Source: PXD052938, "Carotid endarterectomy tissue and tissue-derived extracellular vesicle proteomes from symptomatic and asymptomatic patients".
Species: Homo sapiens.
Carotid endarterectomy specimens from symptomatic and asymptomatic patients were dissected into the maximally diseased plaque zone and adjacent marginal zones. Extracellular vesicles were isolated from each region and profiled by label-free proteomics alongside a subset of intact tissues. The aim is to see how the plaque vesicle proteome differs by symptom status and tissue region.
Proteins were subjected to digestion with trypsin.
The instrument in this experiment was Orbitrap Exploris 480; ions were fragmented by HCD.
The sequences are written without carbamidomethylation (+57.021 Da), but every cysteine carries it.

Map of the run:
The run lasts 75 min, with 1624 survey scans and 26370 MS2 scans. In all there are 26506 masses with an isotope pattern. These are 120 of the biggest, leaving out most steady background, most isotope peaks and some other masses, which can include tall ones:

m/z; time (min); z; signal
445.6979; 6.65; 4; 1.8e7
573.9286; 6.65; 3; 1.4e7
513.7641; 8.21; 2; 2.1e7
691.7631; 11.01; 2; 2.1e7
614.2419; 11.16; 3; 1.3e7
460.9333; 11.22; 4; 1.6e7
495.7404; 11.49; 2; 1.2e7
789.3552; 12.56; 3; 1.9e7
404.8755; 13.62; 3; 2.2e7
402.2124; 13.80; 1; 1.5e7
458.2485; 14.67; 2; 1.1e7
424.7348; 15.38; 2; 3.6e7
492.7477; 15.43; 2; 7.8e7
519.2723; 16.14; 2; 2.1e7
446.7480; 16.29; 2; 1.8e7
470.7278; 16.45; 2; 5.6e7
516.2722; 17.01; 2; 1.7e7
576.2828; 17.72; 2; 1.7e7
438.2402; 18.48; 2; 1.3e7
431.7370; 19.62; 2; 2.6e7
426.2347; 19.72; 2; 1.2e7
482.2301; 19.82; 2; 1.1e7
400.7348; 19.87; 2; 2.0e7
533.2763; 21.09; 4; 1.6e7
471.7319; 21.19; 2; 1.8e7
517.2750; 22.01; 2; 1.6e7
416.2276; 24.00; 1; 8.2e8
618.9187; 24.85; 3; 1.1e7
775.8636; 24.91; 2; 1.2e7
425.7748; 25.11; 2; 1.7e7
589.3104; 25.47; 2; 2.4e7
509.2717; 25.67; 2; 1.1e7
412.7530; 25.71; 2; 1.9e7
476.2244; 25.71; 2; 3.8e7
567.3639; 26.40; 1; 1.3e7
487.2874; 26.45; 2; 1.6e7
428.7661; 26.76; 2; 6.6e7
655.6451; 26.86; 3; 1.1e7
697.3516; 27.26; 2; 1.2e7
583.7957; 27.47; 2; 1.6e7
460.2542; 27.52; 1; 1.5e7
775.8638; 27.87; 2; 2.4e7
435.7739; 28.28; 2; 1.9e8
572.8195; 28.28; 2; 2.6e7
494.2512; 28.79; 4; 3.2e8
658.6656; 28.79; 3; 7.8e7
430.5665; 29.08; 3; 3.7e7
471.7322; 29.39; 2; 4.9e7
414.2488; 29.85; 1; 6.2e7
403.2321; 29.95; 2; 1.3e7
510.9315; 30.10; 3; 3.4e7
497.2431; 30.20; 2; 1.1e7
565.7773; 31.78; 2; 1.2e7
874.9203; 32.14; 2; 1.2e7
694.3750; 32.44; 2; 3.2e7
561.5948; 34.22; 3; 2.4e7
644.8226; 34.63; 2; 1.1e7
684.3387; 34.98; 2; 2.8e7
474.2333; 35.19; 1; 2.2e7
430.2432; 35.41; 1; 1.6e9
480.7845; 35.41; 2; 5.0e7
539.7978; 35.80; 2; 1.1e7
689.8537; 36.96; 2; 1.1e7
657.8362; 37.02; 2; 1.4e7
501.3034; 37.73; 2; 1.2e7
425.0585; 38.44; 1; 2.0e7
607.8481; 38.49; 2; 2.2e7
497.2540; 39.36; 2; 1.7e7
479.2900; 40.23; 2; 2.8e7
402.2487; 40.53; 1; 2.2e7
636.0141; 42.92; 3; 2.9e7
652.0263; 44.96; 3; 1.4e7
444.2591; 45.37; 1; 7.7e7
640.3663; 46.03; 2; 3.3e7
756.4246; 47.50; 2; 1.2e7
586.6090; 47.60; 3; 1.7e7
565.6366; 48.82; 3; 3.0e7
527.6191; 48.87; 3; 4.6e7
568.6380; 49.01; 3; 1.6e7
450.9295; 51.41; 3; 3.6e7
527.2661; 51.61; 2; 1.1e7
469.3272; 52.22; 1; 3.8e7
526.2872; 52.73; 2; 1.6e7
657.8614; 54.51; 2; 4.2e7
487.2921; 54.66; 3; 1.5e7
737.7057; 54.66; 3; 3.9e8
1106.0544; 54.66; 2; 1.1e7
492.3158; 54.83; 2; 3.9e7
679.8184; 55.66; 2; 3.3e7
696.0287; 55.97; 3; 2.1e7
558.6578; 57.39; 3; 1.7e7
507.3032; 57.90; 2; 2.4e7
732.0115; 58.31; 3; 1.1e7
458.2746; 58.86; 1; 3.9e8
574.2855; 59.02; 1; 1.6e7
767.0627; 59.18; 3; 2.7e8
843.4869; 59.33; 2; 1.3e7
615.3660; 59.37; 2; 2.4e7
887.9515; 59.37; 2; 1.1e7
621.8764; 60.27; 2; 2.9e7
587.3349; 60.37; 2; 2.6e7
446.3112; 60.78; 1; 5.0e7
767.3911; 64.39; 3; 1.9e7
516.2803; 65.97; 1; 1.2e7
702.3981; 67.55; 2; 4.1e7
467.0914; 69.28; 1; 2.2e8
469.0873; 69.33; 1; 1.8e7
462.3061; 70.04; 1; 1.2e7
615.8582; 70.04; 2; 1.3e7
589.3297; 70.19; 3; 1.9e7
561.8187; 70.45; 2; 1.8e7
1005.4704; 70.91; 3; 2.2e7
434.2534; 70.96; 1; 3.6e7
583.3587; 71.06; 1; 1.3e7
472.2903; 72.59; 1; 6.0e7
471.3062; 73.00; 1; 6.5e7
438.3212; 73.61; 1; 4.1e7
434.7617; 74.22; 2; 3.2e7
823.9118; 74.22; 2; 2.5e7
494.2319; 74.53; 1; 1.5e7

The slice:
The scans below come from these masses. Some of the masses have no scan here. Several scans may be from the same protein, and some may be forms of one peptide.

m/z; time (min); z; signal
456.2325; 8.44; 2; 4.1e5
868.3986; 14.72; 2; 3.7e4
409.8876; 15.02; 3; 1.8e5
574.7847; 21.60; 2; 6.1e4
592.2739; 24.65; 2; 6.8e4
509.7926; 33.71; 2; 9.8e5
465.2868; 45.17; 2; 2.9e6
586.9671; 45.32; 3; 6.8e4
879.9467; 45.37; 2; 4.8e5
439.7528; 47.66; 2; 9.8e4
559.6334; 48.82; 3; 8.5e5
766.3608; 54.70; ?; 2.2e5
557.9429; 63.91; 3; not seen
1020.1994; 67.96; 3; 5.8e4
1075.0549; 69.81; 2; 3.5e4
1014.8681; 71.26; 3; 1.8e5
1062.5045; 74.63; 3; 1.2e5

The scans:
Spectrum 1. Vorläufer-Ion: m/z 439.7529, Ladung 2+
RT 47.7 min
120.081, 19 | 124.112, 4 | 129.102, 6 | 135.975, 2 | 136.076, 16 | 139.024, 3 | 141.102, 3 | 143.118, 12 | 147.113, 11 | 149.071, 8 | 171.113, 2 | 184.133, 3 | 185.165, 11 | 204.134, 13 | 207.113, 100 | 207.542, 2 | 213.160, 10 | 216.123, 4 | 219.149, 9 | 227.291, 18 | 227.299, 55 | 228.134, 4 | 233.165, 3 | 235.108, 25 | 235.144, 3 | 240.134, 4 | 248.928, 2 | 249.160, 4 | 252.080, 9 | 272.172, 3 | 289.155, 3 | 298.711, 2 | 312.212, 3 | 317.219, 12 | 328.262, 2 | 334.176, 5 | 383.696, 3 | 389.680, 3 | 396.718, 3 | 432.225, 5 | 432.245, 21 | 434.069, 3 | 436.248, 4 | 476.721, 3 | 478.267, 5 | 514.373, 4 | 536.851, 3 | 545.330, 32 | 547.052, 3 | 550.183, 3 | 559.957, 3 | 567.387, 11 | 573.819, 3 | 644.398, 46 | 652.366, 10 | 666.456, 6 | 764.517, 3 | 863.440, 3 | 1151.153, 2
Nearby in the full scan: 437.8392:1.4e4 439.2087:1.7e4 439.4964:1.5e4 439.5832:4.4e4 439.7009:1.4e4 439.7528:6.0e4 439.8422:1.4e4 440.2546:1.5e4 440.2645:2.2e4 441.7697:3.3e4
What each peak is: y1 147.113 | y2 204.134 | y3 317.219 | y4 432.245 | y5 545.330 | y6 644.398 | b2 235.108 | b3 334.176 | y1-H2O 129.102 | a2 207.113 | int. LG-CO 143.118 | int. LG 171.113 | int. VL-CO 185.165 | int. VL 213.160 | Imm-F 120.081
Ranking:
  SFVLN(deam)LGK [0.99]

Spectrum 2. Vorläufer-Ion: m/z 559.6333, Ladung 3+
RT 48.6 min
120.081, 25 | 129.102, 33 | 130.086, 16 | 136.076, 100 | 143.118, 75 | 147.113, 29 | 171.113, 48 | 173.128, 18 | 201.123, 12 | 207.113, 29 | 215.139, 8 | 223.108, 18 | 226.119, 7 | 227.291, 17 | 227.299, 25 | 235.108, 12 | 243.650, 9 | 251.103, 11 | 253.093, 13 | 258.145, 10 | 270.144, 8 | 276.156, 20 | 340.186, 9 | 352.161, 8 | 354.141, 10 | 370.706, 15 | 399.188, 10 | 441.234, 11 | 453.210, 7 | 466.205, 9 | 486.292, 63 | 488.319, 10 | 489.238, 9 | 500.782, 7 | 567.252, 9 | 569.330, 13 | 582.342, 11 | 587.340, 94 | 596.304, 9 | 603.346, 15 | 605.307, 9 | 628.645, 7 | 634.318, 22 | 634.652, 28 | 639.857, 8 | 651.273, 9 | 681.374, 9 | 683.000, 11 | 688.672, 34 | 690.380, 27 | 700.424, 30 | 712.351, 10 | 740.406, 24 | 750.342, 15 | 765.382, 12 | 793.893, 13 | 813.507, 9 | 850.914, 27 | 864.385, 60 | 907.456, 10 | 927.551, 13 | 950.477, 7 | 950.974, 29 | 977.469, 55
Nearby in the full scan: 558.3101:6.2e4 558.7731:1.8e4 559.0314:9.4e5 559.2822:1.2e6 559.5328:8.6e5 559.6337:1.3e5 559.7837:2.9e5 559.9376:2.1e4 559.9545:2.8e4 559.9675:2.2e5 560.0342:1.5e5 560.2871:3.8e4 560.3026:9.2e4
What each peak is: y1 147.113 | y2 276.156 | b6 587.340 | b10(2+) 500.782 | y1-H2O 129.102 | y1-NH3 130.086 | y2-H2O 258.145 | b6-H2O 569.330 | Imm-F 120.081
Ranking:
  AITSTLADVKH(ox)TFEK [0.25]
  something unlisted [0.75]

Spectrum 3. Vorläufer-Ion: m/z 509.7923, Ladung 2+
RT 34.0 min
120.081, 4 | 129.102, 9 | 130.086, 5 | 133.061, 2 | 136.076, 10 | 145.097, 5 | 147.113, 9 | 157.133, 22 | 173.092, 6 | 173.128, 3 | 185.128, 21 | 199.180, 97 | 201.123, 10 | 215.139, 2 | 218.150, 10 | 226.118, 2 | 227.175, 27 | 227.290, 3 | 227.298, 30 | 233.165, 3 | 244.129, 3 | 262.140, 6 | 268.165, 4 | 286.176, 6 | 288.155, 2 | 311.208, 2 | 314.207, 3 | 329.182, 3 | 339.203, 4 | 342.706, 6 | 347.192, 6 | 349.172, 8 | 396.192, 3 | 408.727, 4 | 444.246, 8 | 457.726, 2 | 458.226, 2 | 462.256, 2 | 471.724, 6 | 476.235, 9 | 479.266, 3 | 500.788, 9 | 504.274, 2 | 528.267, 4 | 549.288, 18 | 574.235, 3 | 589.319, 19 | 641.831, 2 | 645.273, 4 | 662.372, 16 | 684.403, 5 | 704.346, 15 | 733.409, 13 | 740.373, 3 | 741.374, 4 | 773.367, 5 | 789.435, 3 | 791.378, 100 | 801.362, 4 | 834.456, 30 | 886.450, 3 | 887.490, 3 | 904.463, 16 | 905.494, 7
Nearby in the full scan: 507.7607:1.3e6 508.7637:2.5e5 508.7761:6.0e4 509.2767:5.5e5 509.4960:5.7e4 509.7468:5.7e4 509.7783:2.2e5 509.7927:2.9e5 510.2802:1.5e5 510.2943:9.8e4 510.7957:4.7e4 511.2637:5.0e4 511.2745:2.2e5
What each peak is: y1 147.113 | y7 733.409 | y8 834.456 | b2 185.128 | b3 286.176 | y1-H2O 129.102 | y1-NH3 130.086 | y8-H2O(2+) 408.727 | b3-H2O 268.165 | a2 157.133 | parent-H2O(2+) 500.788
Ranking:
  AITSTLADVK [0.80]
  AITSTLAVDK [0.05]
Two adjacent residues could be the other way round.

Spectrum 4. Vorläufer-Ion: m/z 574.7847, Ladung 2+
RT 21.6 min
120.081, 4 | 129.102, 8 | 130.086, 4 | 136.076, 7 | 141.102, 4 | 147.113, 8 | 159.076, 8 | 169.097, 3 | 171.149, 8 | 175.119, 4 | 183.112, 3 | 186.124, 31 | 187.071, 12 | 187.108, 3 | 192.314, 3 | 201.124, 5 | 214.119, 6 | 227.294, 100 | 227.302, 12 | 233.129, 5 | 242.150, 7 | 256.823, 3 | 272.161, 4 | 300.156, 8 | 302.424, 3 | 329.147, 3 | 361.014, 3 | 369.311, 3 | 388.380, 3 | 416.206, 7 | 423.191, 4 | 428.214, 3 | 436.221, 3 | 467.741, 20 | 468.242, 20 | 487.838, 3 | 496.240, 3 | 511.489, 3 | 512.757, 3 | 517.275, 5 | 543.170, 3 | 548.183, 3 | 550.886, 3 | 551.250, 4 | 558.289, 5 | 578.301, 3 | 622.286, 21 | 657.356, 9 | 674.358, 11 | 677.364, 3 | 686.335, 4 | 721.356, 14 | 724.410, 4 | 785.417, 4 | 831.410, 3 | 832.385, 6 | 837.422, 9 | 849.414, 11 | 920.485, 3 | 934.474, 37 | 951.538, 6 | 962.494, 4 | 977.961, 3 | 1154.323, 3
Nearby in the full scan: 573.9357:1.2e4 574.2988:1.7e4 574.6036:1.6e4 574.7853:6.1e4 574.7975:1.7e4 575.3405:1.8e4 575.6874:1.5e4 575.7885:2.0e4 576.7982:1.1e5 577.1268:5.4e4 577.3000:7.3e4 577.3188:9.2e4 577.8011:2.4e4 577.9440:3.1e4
What each peak is: y1 147.113 | y3 423.191 | y4 551.250 | y5 622.286 | y6 721.356 | y7 849.414 | y8 962.494 | y9(2+) 517.275 | b2 187.071 | b3 300.156 | b4 428.214 | y1-H2O 129.102 | y1-NH3 130.086 | y5-CH4SO 558.289 | y6-CH4SO 657.356 | y7-CH4SO 785.417 | y7-H2O 831.410 | y7-NH3 832.385 | y7-H2O(2+) 416.206 | a2 159.076 | a3 272.161 | int. AQE 329.147
Ranking:
  DALQVAQEM(ox)K [0.99]

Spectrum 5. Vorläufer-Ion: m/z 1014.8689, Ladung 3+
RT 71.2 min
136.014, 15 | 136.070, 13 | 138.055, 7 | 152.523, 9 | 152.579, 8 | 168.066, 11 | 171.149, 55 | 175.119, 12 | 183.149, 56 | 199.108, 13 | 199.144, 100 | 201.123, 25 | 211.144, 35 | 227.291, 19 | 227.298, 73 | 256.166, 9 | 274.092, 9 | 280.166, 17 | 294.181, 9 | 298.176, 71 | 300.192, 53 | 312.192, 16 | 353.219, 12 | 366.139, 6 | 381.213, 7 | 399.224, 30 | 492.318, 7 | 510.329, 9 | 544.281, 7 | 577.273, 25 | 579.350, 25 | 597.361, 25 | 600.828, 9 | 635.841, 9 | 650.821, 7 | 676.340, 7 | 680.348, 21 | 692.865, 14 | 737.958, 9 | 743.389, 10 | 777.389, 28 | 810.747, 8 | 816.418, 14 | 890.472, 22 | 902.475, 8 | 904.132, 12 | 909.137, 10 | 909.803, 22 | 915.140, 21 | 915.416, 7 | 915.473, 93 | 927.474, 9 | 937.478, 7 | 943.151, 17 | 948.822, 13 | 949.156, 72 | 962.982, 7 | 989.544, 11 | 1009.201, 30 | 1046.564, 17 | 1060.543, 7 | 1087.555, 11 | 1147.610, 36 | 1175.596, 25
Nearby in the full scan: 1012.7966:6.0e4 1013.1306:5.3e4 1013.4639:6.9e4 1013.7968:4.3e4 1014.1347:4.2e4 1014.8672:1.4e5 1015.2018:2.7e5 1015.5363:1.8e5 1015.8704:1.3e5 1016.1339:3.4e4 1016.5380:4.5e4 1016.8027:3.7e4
What each peak is: y1 175.119 | y4 577.273 | y5 676.340 | y6 777.389 | y7 890.472 | y8 989.544 | y9 1046.564 | y10 1147.610 | y12(2+) 680.348 | y25(3+) 915.140 | y26(3+) 948.822 | b2 199.144 | b3 300.192 | b5 510.329 | b6 597.361 | b5-H2O 492.318 | b6-H2O 579.350 | a2 171.149 | parent-NH3(3+) 1009.201 | int. VTP-H2O 280.166 | int. TPL-H2O 294.181 | int. VTP 298.176 | int. TPL 312.192 | int. TPLS 399.224
Ranking:
  VVTPLSPPTNLHLEANPDTGVLTVSWER [0.90]

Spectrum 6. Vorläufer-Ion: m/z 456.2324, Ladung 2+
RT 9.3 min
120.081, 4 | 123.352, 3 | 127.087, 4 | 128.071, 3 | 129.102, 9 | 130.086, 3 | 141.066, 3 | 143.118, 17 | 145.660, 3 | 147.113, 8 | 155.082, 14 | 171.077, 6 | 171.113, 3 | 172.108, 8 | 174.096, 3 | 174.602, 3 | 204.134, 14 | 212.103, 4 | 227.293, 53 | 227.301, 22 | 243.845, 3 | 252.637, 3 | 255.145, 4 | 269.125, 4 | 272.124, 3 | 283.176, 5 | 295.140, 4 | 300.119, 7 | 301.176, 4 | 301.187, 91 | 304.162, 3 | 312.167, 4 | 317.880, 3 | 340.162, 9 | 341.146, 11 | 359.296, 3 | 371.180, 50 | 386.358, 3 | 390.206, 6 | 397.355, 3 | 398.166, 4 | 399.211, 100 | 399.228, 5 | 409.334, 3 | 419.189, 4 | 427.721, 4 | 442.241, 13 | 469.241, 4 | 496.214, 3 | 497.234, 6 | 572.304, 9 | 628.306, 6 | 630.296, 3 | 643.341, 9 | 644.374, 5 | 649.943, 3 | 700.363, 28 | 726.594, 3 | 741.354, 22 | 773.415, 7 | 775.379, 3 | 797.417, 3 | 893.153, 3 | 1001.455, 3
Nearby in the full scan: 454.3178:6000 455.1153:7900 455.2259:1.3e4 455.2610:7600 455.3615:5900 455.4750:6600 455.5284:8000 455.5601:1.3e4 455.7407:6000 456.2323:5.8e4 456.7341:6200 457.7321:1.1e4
What each peak is: y1 147.113 | y2 204.134 | y3 301.187 | y6 572.304 | y7 643.341 | y8 700.363 | y9 797.417 | y9(2+) 399.211 | y10(2+) 427.721 | b3 212.103 | b4 269.125 | b5 340.162 | y1-H2O 129.102 | y1-NH3 130.086 | y3-H2O 283.176 | y9-H2O(2+) 390.206 | a5 312.167 | int. GP-CO 127.087 | int. GP 155.082 | int. DGV 272.124 | int. PGAD 341.146 | int. PGADG 398.166 | int. PGADGV 497.234
Ranking:
  GGPGADGVPGK [0.99]

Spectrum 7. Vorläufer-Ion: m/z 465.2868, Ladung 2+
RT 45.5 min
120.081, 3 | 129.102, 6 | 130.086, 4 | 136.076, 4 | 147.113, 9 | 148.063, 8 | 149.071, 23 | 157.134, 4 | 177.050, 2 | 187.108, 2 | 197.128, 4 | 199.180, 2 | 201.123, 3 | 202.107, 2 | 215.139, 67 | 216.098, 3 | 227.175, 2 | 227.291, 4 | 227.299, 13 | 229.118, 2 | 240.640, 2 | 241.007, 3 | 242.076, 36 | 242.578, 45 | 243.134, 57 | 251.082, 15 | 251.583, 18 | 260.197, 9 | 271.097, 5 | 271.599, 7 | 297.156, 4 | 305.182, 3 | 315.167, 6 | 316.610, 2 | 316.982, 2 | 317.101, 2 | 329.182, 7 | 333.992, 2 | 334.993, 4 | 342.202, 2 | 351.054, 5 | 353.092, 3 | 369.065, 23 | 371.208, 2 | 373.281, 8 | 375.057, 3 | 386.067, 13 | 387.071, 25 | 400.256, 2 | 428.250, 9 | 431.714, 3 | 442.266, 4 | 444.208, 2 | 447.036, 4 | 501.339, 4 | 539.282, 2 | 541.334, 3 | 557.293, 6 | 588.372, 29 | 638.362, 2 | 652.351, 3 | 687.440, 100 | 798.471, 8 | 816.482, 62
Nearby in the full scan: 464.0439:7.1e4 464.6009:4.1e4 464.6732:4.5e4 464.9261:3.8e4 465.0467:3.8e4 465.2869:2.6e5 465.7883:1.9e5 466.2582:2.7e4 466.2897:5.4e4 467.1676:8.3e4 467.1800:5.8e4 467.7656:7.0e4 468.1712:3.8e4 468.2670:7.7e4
What each peak is: y1 147.113 | y2 260.197 | y3 373.281 | y4 501.339 | y5 588.372 | y6 687.440 | y7 816.482 | b2 243.134 | b3 342.202 | b5 557.293 | y1-H2O 129.102 | y1-NH3 130.086 | y7-H2O 798.471 | b5-H2O 539.282 | a2 215.139 | int. VS 187.108 | int. LL-CO 199.180 | int. EV-CO 201.123 | int. SQ 216.098 | int. LL 227.175 | int. EV 229.118 | int. VSQ-H2O 297.156 | int. VSQ 315.167 | int. SQL 329.182 | int. VSQL 428.250 | int. SQLL 442.266 | int. EVSQ 444.208
Ranking:
  IEVSQLLK [0.95]

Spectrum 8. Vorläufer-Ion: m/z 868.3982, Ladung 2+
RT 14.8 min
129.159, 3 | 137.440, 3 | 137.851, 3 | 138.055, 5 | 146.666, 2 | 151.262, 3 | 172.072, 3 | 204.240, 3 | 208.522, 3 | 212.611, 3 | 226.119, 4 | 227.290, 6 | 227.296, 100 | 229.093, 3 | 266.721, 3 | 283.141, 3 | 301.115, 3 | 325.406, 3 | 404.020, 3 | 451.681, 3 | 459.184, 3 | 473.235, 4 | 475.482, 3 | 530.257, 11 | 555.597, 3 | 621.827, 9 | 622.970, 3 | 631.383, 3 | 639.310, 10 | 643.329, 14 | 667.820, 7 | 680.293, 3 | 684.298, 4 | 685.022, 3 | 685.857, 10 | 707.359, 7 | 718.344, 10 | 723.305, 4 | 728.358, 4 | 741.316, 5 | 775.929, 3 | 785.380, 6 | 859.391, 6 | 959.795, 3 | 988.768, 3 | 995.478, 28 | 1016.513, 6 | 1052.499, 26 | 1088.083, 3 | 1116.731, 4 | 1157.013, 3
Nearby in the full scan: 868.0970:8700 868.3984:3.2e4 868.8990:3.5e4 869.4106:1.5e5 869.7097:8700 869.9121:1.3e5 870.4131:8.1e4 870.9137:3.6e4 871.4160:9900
What each peak is: y5 473.235 | y6 530.257 | y8 728.358 | y9 785.380 | y11 995.478 | y12 1052.499 | y14(2+) 639.310 | y15(2+) 667.820 | y16(2+) 718.344 | b2 172.072 | b3 301.115 | b5 459.184 | b7 684.298 | b8 741.316 | b8-H2O 723.305 | parent-H2O(2+) 859.391 | int. GPQ 283.141
Ranking:
  NGETGPQGPP(ox)GPTGPGGDK [0.70]
  something unlisted [0.30]

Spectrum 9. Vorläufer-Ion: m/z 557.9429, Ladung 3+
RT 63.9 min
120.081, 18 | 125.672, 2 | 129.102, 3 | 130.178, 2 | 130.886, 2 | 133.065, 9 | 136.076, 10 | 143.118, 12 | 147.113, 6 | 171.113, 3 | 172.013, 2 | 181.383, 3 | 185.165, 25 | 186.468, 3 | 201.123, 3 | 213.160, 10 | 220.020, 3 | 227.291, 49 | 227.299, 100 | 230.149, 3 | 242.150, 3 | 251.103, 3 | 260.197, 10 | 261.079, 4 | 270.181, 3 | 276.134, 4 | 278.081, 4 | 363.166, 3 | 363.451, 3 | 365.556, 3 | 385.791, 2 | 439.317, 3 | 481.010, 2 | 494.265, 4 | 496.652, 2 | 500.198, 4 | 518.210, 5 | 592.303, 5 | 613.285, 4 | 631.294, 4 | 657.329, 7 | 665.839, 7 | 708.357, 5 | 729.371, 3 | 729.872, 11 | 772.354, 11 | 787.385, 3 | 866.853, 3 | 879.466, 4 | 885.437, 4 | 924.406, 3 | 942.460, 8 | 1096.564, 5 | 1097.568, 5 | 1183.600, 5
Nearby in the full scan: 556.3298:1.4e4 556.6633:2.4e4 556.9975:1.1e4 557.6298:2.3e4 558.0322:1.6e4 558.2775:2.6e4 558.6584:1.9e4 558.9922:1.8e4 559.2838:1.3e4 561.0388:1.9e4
What each peak is: y1 147.113 | y4 494.265 | y5 657.329 | y6 772.354 | y7 885.437 | y8 942.460 | b5 518.210 | b6 631.294 | b8 787.385 | y1-H2O 129.102 | y2-CH4SO 230.149 | y6-CH4SO 708.357 | b5-H2O 500.198 | b6-H2O 613.285 | Imm-Y 136.076
Ranking:
  SSVDELVGIDYSLM(ox)K [0.99]

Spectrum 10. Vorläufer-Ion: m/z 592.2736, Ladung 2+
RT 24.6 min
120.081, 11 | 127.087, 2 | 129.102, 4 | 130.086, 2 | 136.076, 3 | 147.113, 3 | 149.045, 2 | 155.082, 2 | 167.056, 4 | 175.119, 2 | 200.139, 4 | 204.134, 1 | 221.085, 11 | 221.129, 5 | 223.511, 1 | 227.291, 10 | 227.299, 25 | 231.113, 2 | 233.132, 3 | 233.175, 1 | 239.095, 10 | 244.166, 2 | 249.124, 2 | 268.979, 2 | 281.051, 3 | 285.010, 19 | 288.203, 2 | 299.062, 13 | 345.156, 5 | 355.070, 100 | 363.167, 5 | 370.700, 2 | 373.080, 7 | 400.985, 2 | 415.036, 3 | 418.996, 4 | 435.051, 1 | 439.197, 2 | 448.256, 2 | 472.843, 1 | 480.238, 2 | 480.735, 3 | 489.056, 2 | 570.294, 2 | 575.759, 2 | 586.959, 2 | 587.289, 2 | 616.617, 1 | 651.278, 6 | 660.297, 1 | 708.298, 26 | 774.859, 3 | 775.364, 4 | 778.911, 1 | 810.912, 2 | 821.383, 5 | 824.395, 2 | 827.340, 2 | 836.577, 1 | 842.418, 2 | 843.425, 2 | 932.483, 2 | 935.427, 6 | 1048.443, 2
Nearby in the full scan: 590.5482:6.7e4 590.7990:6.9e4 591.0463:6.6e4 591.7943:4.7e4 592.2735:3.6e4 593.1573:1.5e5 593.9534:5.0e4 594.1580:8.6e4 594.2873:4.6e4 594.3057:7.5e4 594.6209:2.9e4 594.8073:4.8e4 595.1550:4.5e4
What each peak is: y1 175.119 | y3 439.197 | y5 651.278 | y6 708.298 | y7 821.383 | y8 935.427 | b2 249.124 | b3 363.167 | b2-H2O 231.113 | b3-H2O 345.156 | a2 221.129 | Imm-F 120.081
Ranking:
  FTNIGPDTM(diox)R [0.90]

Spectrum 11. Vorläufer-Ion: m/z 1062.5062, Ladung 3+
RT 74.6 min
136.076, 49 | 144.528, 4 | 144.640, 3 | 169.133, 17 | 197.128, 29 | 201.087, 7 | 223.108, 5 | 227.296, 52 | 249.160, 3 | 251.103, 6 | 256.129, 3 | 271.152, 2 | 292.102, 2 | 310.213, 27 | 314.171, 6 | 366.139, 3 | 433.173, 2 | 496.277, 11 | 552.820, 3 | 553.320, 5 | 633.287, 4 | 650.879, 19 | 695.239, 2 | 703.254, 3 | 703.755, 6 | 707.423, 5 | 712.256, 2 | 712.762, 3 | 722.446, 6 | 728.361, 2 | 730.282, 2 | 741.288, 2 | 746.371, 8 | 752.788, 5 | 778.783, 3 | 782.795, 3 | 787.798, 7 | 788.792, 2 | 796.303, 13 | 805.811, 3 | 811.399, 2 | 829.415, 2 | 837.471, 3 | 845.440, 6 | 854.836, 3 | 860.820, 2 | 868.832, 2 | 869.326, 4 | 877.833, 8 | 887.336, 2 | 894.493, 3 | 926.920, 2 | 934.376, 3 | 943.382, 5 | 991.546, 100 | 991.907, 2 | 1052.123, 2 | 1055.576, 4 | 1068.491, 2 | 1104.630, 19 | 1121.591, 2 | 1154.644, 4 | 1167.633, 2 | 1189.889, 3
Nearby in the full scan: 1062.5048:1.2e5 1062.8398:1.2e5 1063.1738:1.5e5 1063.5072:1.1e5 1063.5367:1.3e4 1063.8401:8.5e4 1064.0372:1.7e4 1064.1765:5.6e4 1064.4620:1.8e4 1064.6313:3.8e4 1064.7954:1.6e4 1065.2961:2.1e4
What each peak is: no ion series assigned
Ranking: unassigned

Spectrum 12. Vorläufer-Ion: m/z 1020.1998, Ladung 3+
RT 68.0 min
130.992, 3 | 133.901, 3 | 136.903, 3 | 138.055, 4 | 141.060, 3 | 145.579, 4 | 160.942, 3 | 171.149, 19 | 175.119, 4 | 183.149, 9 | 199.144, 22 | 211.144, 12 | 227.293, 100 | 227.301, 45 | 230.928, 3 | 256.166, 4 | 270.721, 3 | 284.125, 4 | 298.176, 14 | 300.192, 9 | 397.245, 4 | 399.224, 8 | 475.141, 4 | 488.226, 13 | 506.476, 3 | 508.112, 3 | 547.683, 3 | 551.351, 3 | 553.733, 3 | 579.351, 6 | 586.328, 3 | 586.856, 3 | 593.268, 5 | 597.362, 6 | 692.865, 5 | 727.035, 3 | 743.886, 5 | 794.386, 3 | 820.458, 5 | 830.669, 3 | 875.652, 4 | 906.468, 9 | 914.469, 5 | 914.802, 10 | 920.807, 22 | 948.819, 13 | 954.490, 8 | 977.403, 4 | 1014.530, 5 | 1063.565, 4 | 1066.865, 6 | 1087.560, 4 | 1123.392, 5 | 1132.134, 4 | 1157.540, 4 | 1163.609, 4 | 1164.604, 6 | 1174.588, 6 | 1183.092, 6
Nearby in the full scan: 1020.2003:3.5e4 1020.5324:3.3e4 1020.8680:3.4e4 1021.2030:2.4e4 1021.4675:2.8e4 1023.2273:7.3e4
What each peak is: y1 175.119 | y4 593.268 | y7 906.468 | y10 1163.609 | y21(2+) 1183.092 | b2 199.144 | b3 300.192 | b4 397.245 | b6 597.362 | y3-H2O 488.226 | y21-NH3(2+) 1174.588 | b6-H2O 579.351 | a2 171.149 | parent-NH3(3+) 1014.530 | int. VTP 298.176 | int. TPLS 399.224
Ranking:
  VVTPLSPPTNLHLEANPDTGVLTVSW(ox)ER [0.40]
  something unlisted [0.60]

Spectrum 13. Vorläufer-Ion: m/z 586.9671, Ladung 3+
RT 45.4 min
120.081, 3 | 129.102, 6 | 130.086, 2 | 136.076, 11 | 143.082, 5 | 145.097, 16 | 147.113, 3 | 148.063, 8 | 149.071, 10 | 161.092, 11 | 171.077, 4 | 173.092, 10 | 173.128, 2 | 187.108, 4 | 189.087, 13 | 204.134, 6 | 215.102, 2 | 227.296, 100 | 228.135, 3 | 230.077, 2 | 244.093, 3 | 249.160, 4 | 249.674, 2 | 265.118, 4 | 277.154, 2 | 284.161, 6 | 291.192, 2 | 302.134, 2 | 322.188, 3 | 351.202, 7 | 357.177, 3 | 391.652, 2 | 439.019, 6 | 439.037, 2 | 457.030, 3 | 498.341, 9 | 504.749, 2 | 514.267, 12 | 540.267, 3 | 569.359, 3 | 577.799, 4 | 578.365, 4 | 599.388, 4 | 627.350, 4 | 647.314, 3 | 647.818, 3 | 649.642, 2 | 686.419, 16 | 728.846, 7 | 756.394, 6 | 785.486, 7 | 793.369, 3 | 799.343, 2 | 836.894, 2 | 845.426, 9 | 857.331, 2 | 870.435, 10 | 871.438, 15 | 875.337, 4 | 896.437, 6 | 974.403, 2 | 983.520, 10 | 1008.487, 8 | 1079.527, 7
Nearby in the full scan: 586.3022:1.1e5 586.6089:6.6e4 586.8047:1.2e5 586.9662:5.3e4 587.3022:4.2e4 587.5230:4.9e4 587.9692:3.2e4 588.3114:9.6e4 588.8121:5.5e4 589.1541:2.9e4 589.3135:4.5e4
What each peak is: y4 498.341 | y4(2+) 249.674 | y5 599.388 | y6 686.419 | y7 785.486 | b2 230.077 | b8 875.337 | b9 974.403 | y5-H2O(2+) 291.192 | b8-H2O 857.331
Ranking:
  NDQEETTGVVSTPLIR [0.90]

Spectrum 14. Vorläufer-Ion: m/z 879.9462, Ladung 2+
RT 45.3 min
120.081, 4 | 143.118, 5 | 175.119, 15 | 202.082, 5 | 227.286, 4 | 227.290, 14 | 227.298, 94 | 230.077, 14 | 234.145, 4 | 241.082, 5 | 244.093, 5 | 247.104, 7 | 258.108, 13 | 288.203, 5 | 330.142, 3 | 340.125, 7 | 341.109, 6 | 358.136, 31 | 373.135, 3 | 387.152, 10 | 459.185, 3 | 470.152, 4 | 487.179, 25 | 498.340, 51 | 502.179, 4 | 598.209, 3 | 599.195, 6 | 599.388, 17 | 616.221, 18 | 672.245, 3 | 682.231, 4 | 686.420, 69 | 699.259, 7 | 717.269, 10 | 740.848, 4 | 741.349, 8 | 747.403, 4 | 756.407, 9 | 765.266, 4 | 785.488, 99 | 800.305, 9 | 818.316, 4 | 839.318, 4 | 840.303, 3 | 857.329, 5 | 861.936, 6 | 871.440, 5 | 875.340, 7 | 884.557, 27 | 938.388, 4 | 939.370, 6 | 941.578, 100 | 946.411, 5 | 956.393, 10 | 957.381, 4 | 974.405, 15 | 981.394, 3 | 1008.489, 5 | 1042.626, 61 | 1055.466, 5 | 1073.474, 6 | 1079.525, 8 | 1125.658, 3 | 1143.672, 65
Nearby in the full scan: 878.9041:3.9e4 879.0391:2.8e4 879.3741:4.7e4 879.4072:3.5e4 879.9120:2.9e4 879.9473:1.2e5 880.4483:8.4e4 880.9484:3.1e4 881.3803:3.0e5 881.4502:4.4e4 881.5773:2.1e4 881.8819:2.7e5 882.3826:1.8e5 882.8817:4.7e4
Same neutral mass as scan 13, at another charge and at about the same time. Shared peaks include that scan's b2, b8, b9, y4, y5, y6 and y7.
What each peak is: y1 175.119 | y2 288.203 | y4 498.340 | y5 599.388 | y6 686.420 | y7 785.488 | y8 884.557 | y9 941.578 | y10 1042.626 | y11 1143.672 | b2 230.077 | b3 358.136 | b4 487.179 | b5 616.221 | b6 717.269 | b7 818.316 | b8 875.340 | b9 974.405 | b10 1073.474 | y11-H2O 1125.658 | y14-H2O(2+) 756.407 | b3-H2O 340.125 | b3-NH3 341.109 | b4-NH3 470.152 | b5-H2O 598.209 | b5-NH3 599.195 | b6-H2O 699.259 | b7-H2O 800.305 | b8-H2O 857.329 | b9-H2O 956.393 | b9-NH3 957.381 | b10-H2O 1055.466 | a2 202.082 | a3 330.142 | a4 459.185 | a9 946.411 | parent-NH3(2+) 871.440 | int. DQ 244.093 | int. QE 258.108 | int. DQE 373.135 | int. QEE 387.152 | int. DQEE 502.179
Ranking:
  NDQEETTGVVSTPLIR [0.99]

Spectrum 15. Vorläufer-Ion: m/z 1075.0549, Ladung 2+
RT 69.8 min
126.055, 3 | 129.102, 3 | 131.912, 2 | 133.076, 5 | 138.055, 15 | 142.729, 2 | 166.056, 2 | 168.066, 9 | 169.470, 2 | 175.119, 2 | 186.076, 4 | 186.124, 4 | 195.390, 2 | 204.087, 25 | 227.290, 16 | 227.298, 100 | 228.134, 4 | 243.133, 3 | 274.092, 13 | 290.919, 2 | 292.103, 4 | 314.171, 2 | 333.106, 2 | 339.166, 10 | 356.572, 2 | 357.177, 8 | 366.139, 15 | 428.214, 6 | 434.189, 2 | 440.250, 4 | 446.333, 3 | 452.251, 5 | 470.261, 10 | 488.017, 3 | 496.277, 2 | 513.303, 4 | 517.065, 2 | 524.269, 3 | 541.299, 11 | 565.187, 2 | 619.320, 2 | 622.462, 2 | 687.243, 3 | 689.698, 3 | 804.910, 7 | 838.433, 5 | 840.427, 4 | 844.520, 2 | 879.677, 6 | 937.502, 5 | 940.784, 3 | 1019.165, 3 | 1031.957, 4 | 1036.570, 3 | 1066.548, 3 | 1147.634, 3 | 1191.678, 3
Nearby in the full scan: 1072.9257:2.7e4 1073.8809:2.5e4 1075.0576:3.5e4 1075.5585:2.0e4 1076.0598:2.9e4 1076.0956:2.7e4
What each peak is: y8 838.433 | y9 937.502 | y10 1036.570 | y16(2+) 804.910 | y17(2+) 840.427 | b2 243.133 | b3 357.177 | b4 470.261 | b5 541.299 | y1-H2O 129.102 | b3-H2O 339.166 | b4-H2O 452.251 | b5-NH3 524.269 | a5 513.303 | parent-NH3(2+) 1066.548
Ranking:
  EINLAPDSSSVVVSGLM(diox)VATK [0.25]
  something unlisted [0.75]

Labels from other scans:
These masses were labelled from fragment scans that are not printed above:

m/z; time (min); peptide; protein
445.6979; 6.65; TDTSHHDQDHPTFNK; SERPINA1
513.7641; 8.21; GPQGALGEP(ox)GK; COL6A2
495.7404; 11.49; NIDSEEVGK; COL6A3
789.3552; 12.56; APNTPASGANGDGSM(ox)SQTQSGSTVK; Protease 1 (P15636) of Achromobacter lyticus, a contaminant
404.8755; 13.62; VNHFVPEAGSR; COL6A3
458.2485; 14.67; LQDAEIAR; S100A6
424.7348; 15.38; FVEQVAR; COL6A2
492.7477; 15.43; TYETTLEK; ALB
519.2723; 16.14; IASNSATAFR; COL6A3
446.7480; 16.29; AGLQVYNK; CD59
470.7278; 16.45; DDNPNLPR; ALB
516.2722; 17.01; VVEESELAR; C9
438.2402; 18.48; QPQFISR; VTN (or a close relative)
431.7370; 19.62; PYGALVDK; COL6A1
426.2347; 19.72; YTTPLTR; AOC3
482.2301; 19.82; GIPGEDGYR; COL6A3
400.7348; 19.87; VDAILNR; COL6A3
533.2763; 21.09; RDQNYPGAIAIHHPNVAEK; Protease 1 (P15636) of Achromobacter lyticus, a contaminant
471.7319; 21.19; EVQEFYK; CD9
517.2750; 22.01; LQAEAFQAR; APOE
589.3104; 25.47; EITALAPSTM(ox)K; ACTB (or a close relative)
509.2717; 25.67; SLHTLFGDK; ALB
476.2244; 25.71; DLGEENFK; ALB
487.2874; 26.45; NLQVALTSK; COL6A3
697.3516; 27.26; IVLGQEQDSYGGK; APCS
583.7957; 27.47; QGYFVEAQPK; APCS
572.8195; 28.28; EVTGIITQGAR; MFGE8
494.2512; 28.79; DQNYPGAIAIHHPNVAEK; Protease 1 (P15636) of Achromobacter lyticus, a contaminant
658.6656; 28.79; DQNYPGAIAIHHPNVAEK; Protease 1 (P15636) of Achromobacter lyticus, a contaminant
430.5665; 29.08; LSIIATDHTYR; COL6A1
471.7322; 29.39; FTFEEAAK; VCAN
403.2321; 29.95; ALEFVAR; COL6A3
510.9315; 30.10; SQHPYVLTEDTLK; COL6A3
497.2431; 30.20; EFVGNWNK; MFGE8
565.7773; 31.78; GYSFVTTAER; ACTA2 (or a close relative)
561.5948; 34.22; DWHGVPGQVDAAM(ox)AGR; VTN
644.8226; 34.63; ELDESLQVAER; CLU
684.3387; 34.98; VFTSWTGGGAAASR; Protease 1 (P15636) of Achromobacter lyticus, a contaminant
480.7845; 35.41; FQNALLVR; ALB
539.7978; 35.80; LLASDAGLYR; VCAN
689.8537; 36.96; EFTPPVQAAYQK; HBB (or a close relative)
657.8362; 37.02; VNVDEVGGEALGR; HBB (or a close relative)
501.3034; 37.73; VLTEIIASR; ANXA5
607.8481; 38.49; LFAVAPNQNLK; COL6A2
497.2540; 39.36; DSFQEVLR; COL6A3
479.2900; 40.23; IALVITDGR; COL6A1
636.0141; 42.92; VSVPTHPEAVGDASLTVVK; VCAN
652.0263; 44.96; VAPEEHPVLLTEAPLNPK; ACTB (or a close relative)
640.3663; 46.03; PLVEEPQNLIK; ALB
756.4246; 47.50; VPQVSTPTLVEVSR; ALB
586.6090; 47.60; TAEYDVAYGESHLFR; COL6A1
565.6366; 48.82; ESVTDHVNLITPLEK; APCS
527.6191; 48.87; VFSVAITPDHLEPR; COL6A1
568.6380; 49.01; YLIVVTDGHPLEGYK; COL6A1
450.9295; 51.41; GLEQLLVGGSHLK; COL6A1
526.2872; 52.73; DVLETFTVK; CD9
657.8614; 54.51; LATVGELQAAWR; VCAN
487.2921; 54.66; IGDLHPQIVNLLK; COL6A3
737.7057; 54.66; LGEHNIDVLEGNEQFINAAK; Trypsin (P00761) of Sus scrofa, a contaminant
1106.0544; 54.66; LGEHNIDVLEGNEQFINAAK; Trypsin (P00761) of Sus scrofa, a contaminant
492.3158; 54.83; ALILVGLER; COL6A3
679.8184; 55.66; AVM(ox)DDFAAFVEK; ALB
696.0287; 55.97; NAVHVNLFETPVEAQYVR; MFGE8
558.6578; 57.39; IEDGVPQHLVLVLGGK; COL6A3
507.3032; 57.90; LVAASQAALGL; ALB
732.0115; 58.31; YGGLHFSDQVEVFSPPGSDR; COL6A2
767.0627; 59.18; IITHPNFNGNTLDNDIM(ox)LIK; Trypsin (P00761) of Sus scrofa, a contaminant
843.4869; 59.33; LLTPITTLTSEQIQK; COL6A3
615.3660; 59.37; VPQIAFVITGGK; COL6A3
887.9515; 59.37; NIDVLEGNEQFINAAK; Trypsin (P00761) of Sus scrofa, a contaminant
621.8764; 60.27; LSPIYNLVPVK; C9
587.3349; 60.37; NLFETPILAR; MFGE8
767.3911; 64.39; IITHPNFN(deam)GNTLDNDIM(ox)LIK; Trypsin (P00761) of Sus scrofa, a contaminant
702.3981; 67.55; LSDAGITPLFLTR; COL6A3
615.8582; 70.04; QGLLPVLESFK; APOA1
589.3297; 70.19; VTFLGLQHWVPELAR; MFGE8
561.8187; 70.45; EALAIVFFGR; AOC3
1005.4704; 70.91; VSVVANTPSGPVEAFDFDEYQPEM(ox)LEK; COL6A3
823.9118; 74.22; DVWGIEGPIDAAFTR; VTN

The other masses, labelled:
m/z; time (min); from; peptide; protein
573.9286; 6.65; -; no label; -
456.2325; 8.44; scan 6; GGPGADGVPGK; COL3A1
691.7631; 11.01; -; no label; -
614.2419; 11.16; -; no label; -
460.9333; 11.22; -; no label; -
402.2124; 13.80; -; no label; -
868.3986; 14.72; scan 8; NGETGPQGPP(ox)GPTGPGGDK (uncertain); COL3A1, if the peptide is right
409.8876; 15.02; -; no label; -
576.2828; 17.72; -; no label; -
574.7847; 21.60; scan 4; DALQVAQEM(ox)K; RAB34
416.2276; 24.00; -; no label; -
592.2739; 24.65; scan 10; FTNIGPDTM(diox)R; FN1
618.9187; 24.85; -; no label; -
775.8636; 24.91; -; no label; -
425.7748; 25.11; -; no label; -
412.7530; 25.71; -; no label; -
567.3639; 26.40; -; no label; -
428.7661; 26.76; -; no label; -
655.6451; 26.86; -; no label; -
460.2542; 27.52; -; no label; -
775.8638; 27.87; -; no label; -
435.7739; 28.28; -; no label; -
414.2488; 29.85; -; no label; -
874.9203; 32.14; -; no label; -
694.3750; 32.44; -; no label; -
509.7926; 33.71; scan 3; AITSTLADVK (uncertain); ADGRG4, if the peptide is right
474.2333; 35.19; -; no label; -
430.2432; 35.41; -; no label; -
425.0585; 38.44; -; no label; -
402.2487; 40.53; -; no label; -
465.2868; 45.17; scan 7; IEVSQLLK; CD47 (or a close relative)
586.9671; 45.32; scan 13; NDQEETTGVVSTPLIR; HLA-DQB1
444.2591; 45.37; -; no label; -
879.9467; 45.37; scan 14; NDQEETTGVVSTPLIR; HLA-DQB1
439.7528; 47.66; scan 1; SFVLN(deam)LGK; LGALS1
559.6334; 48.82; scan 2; AITSTLADVKH(ox)TFEK (only a guess); ADGRG4, if the peptide is right
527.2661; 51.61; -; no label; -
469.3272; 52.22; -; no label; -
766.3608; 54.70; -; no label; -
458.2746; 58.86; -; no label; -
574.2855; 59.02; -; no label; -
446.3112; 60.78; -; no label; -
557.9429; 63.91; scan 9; SSVDELVGIDYSLM(ox)K; PLTP
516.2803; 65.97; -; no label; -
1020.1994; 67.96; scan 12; VVTPLSPPTNLHLEANPDTGVLTVSW(ox)ER (only a guess); FN1, if the peptide is right
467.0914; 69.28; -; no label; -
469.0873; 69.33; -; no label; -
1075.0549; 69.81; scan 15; EINLAPDSSSVVVSGLM(diox)VATK (only a guess); FN1, if the peptide is right
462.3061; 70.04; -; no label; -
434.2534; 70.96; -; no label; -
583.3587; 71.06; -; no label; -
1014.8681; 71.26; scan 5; VVTPLSPPTNLHLEANPDTGVLTVSWER; FN1
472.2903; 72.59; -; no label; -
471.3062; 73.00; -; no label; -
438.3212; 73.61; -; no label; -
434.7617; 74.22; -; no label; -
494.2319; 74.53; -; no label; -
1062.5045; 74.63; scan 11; no label; -

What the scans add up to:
- Scans 5 and 10: 2 peptides of Fibronectin (FN1, P02751). These scans cover residues 1170-1197 and 1366-1375 of its 2477 residues. Scans 12 and 15 may belong here too.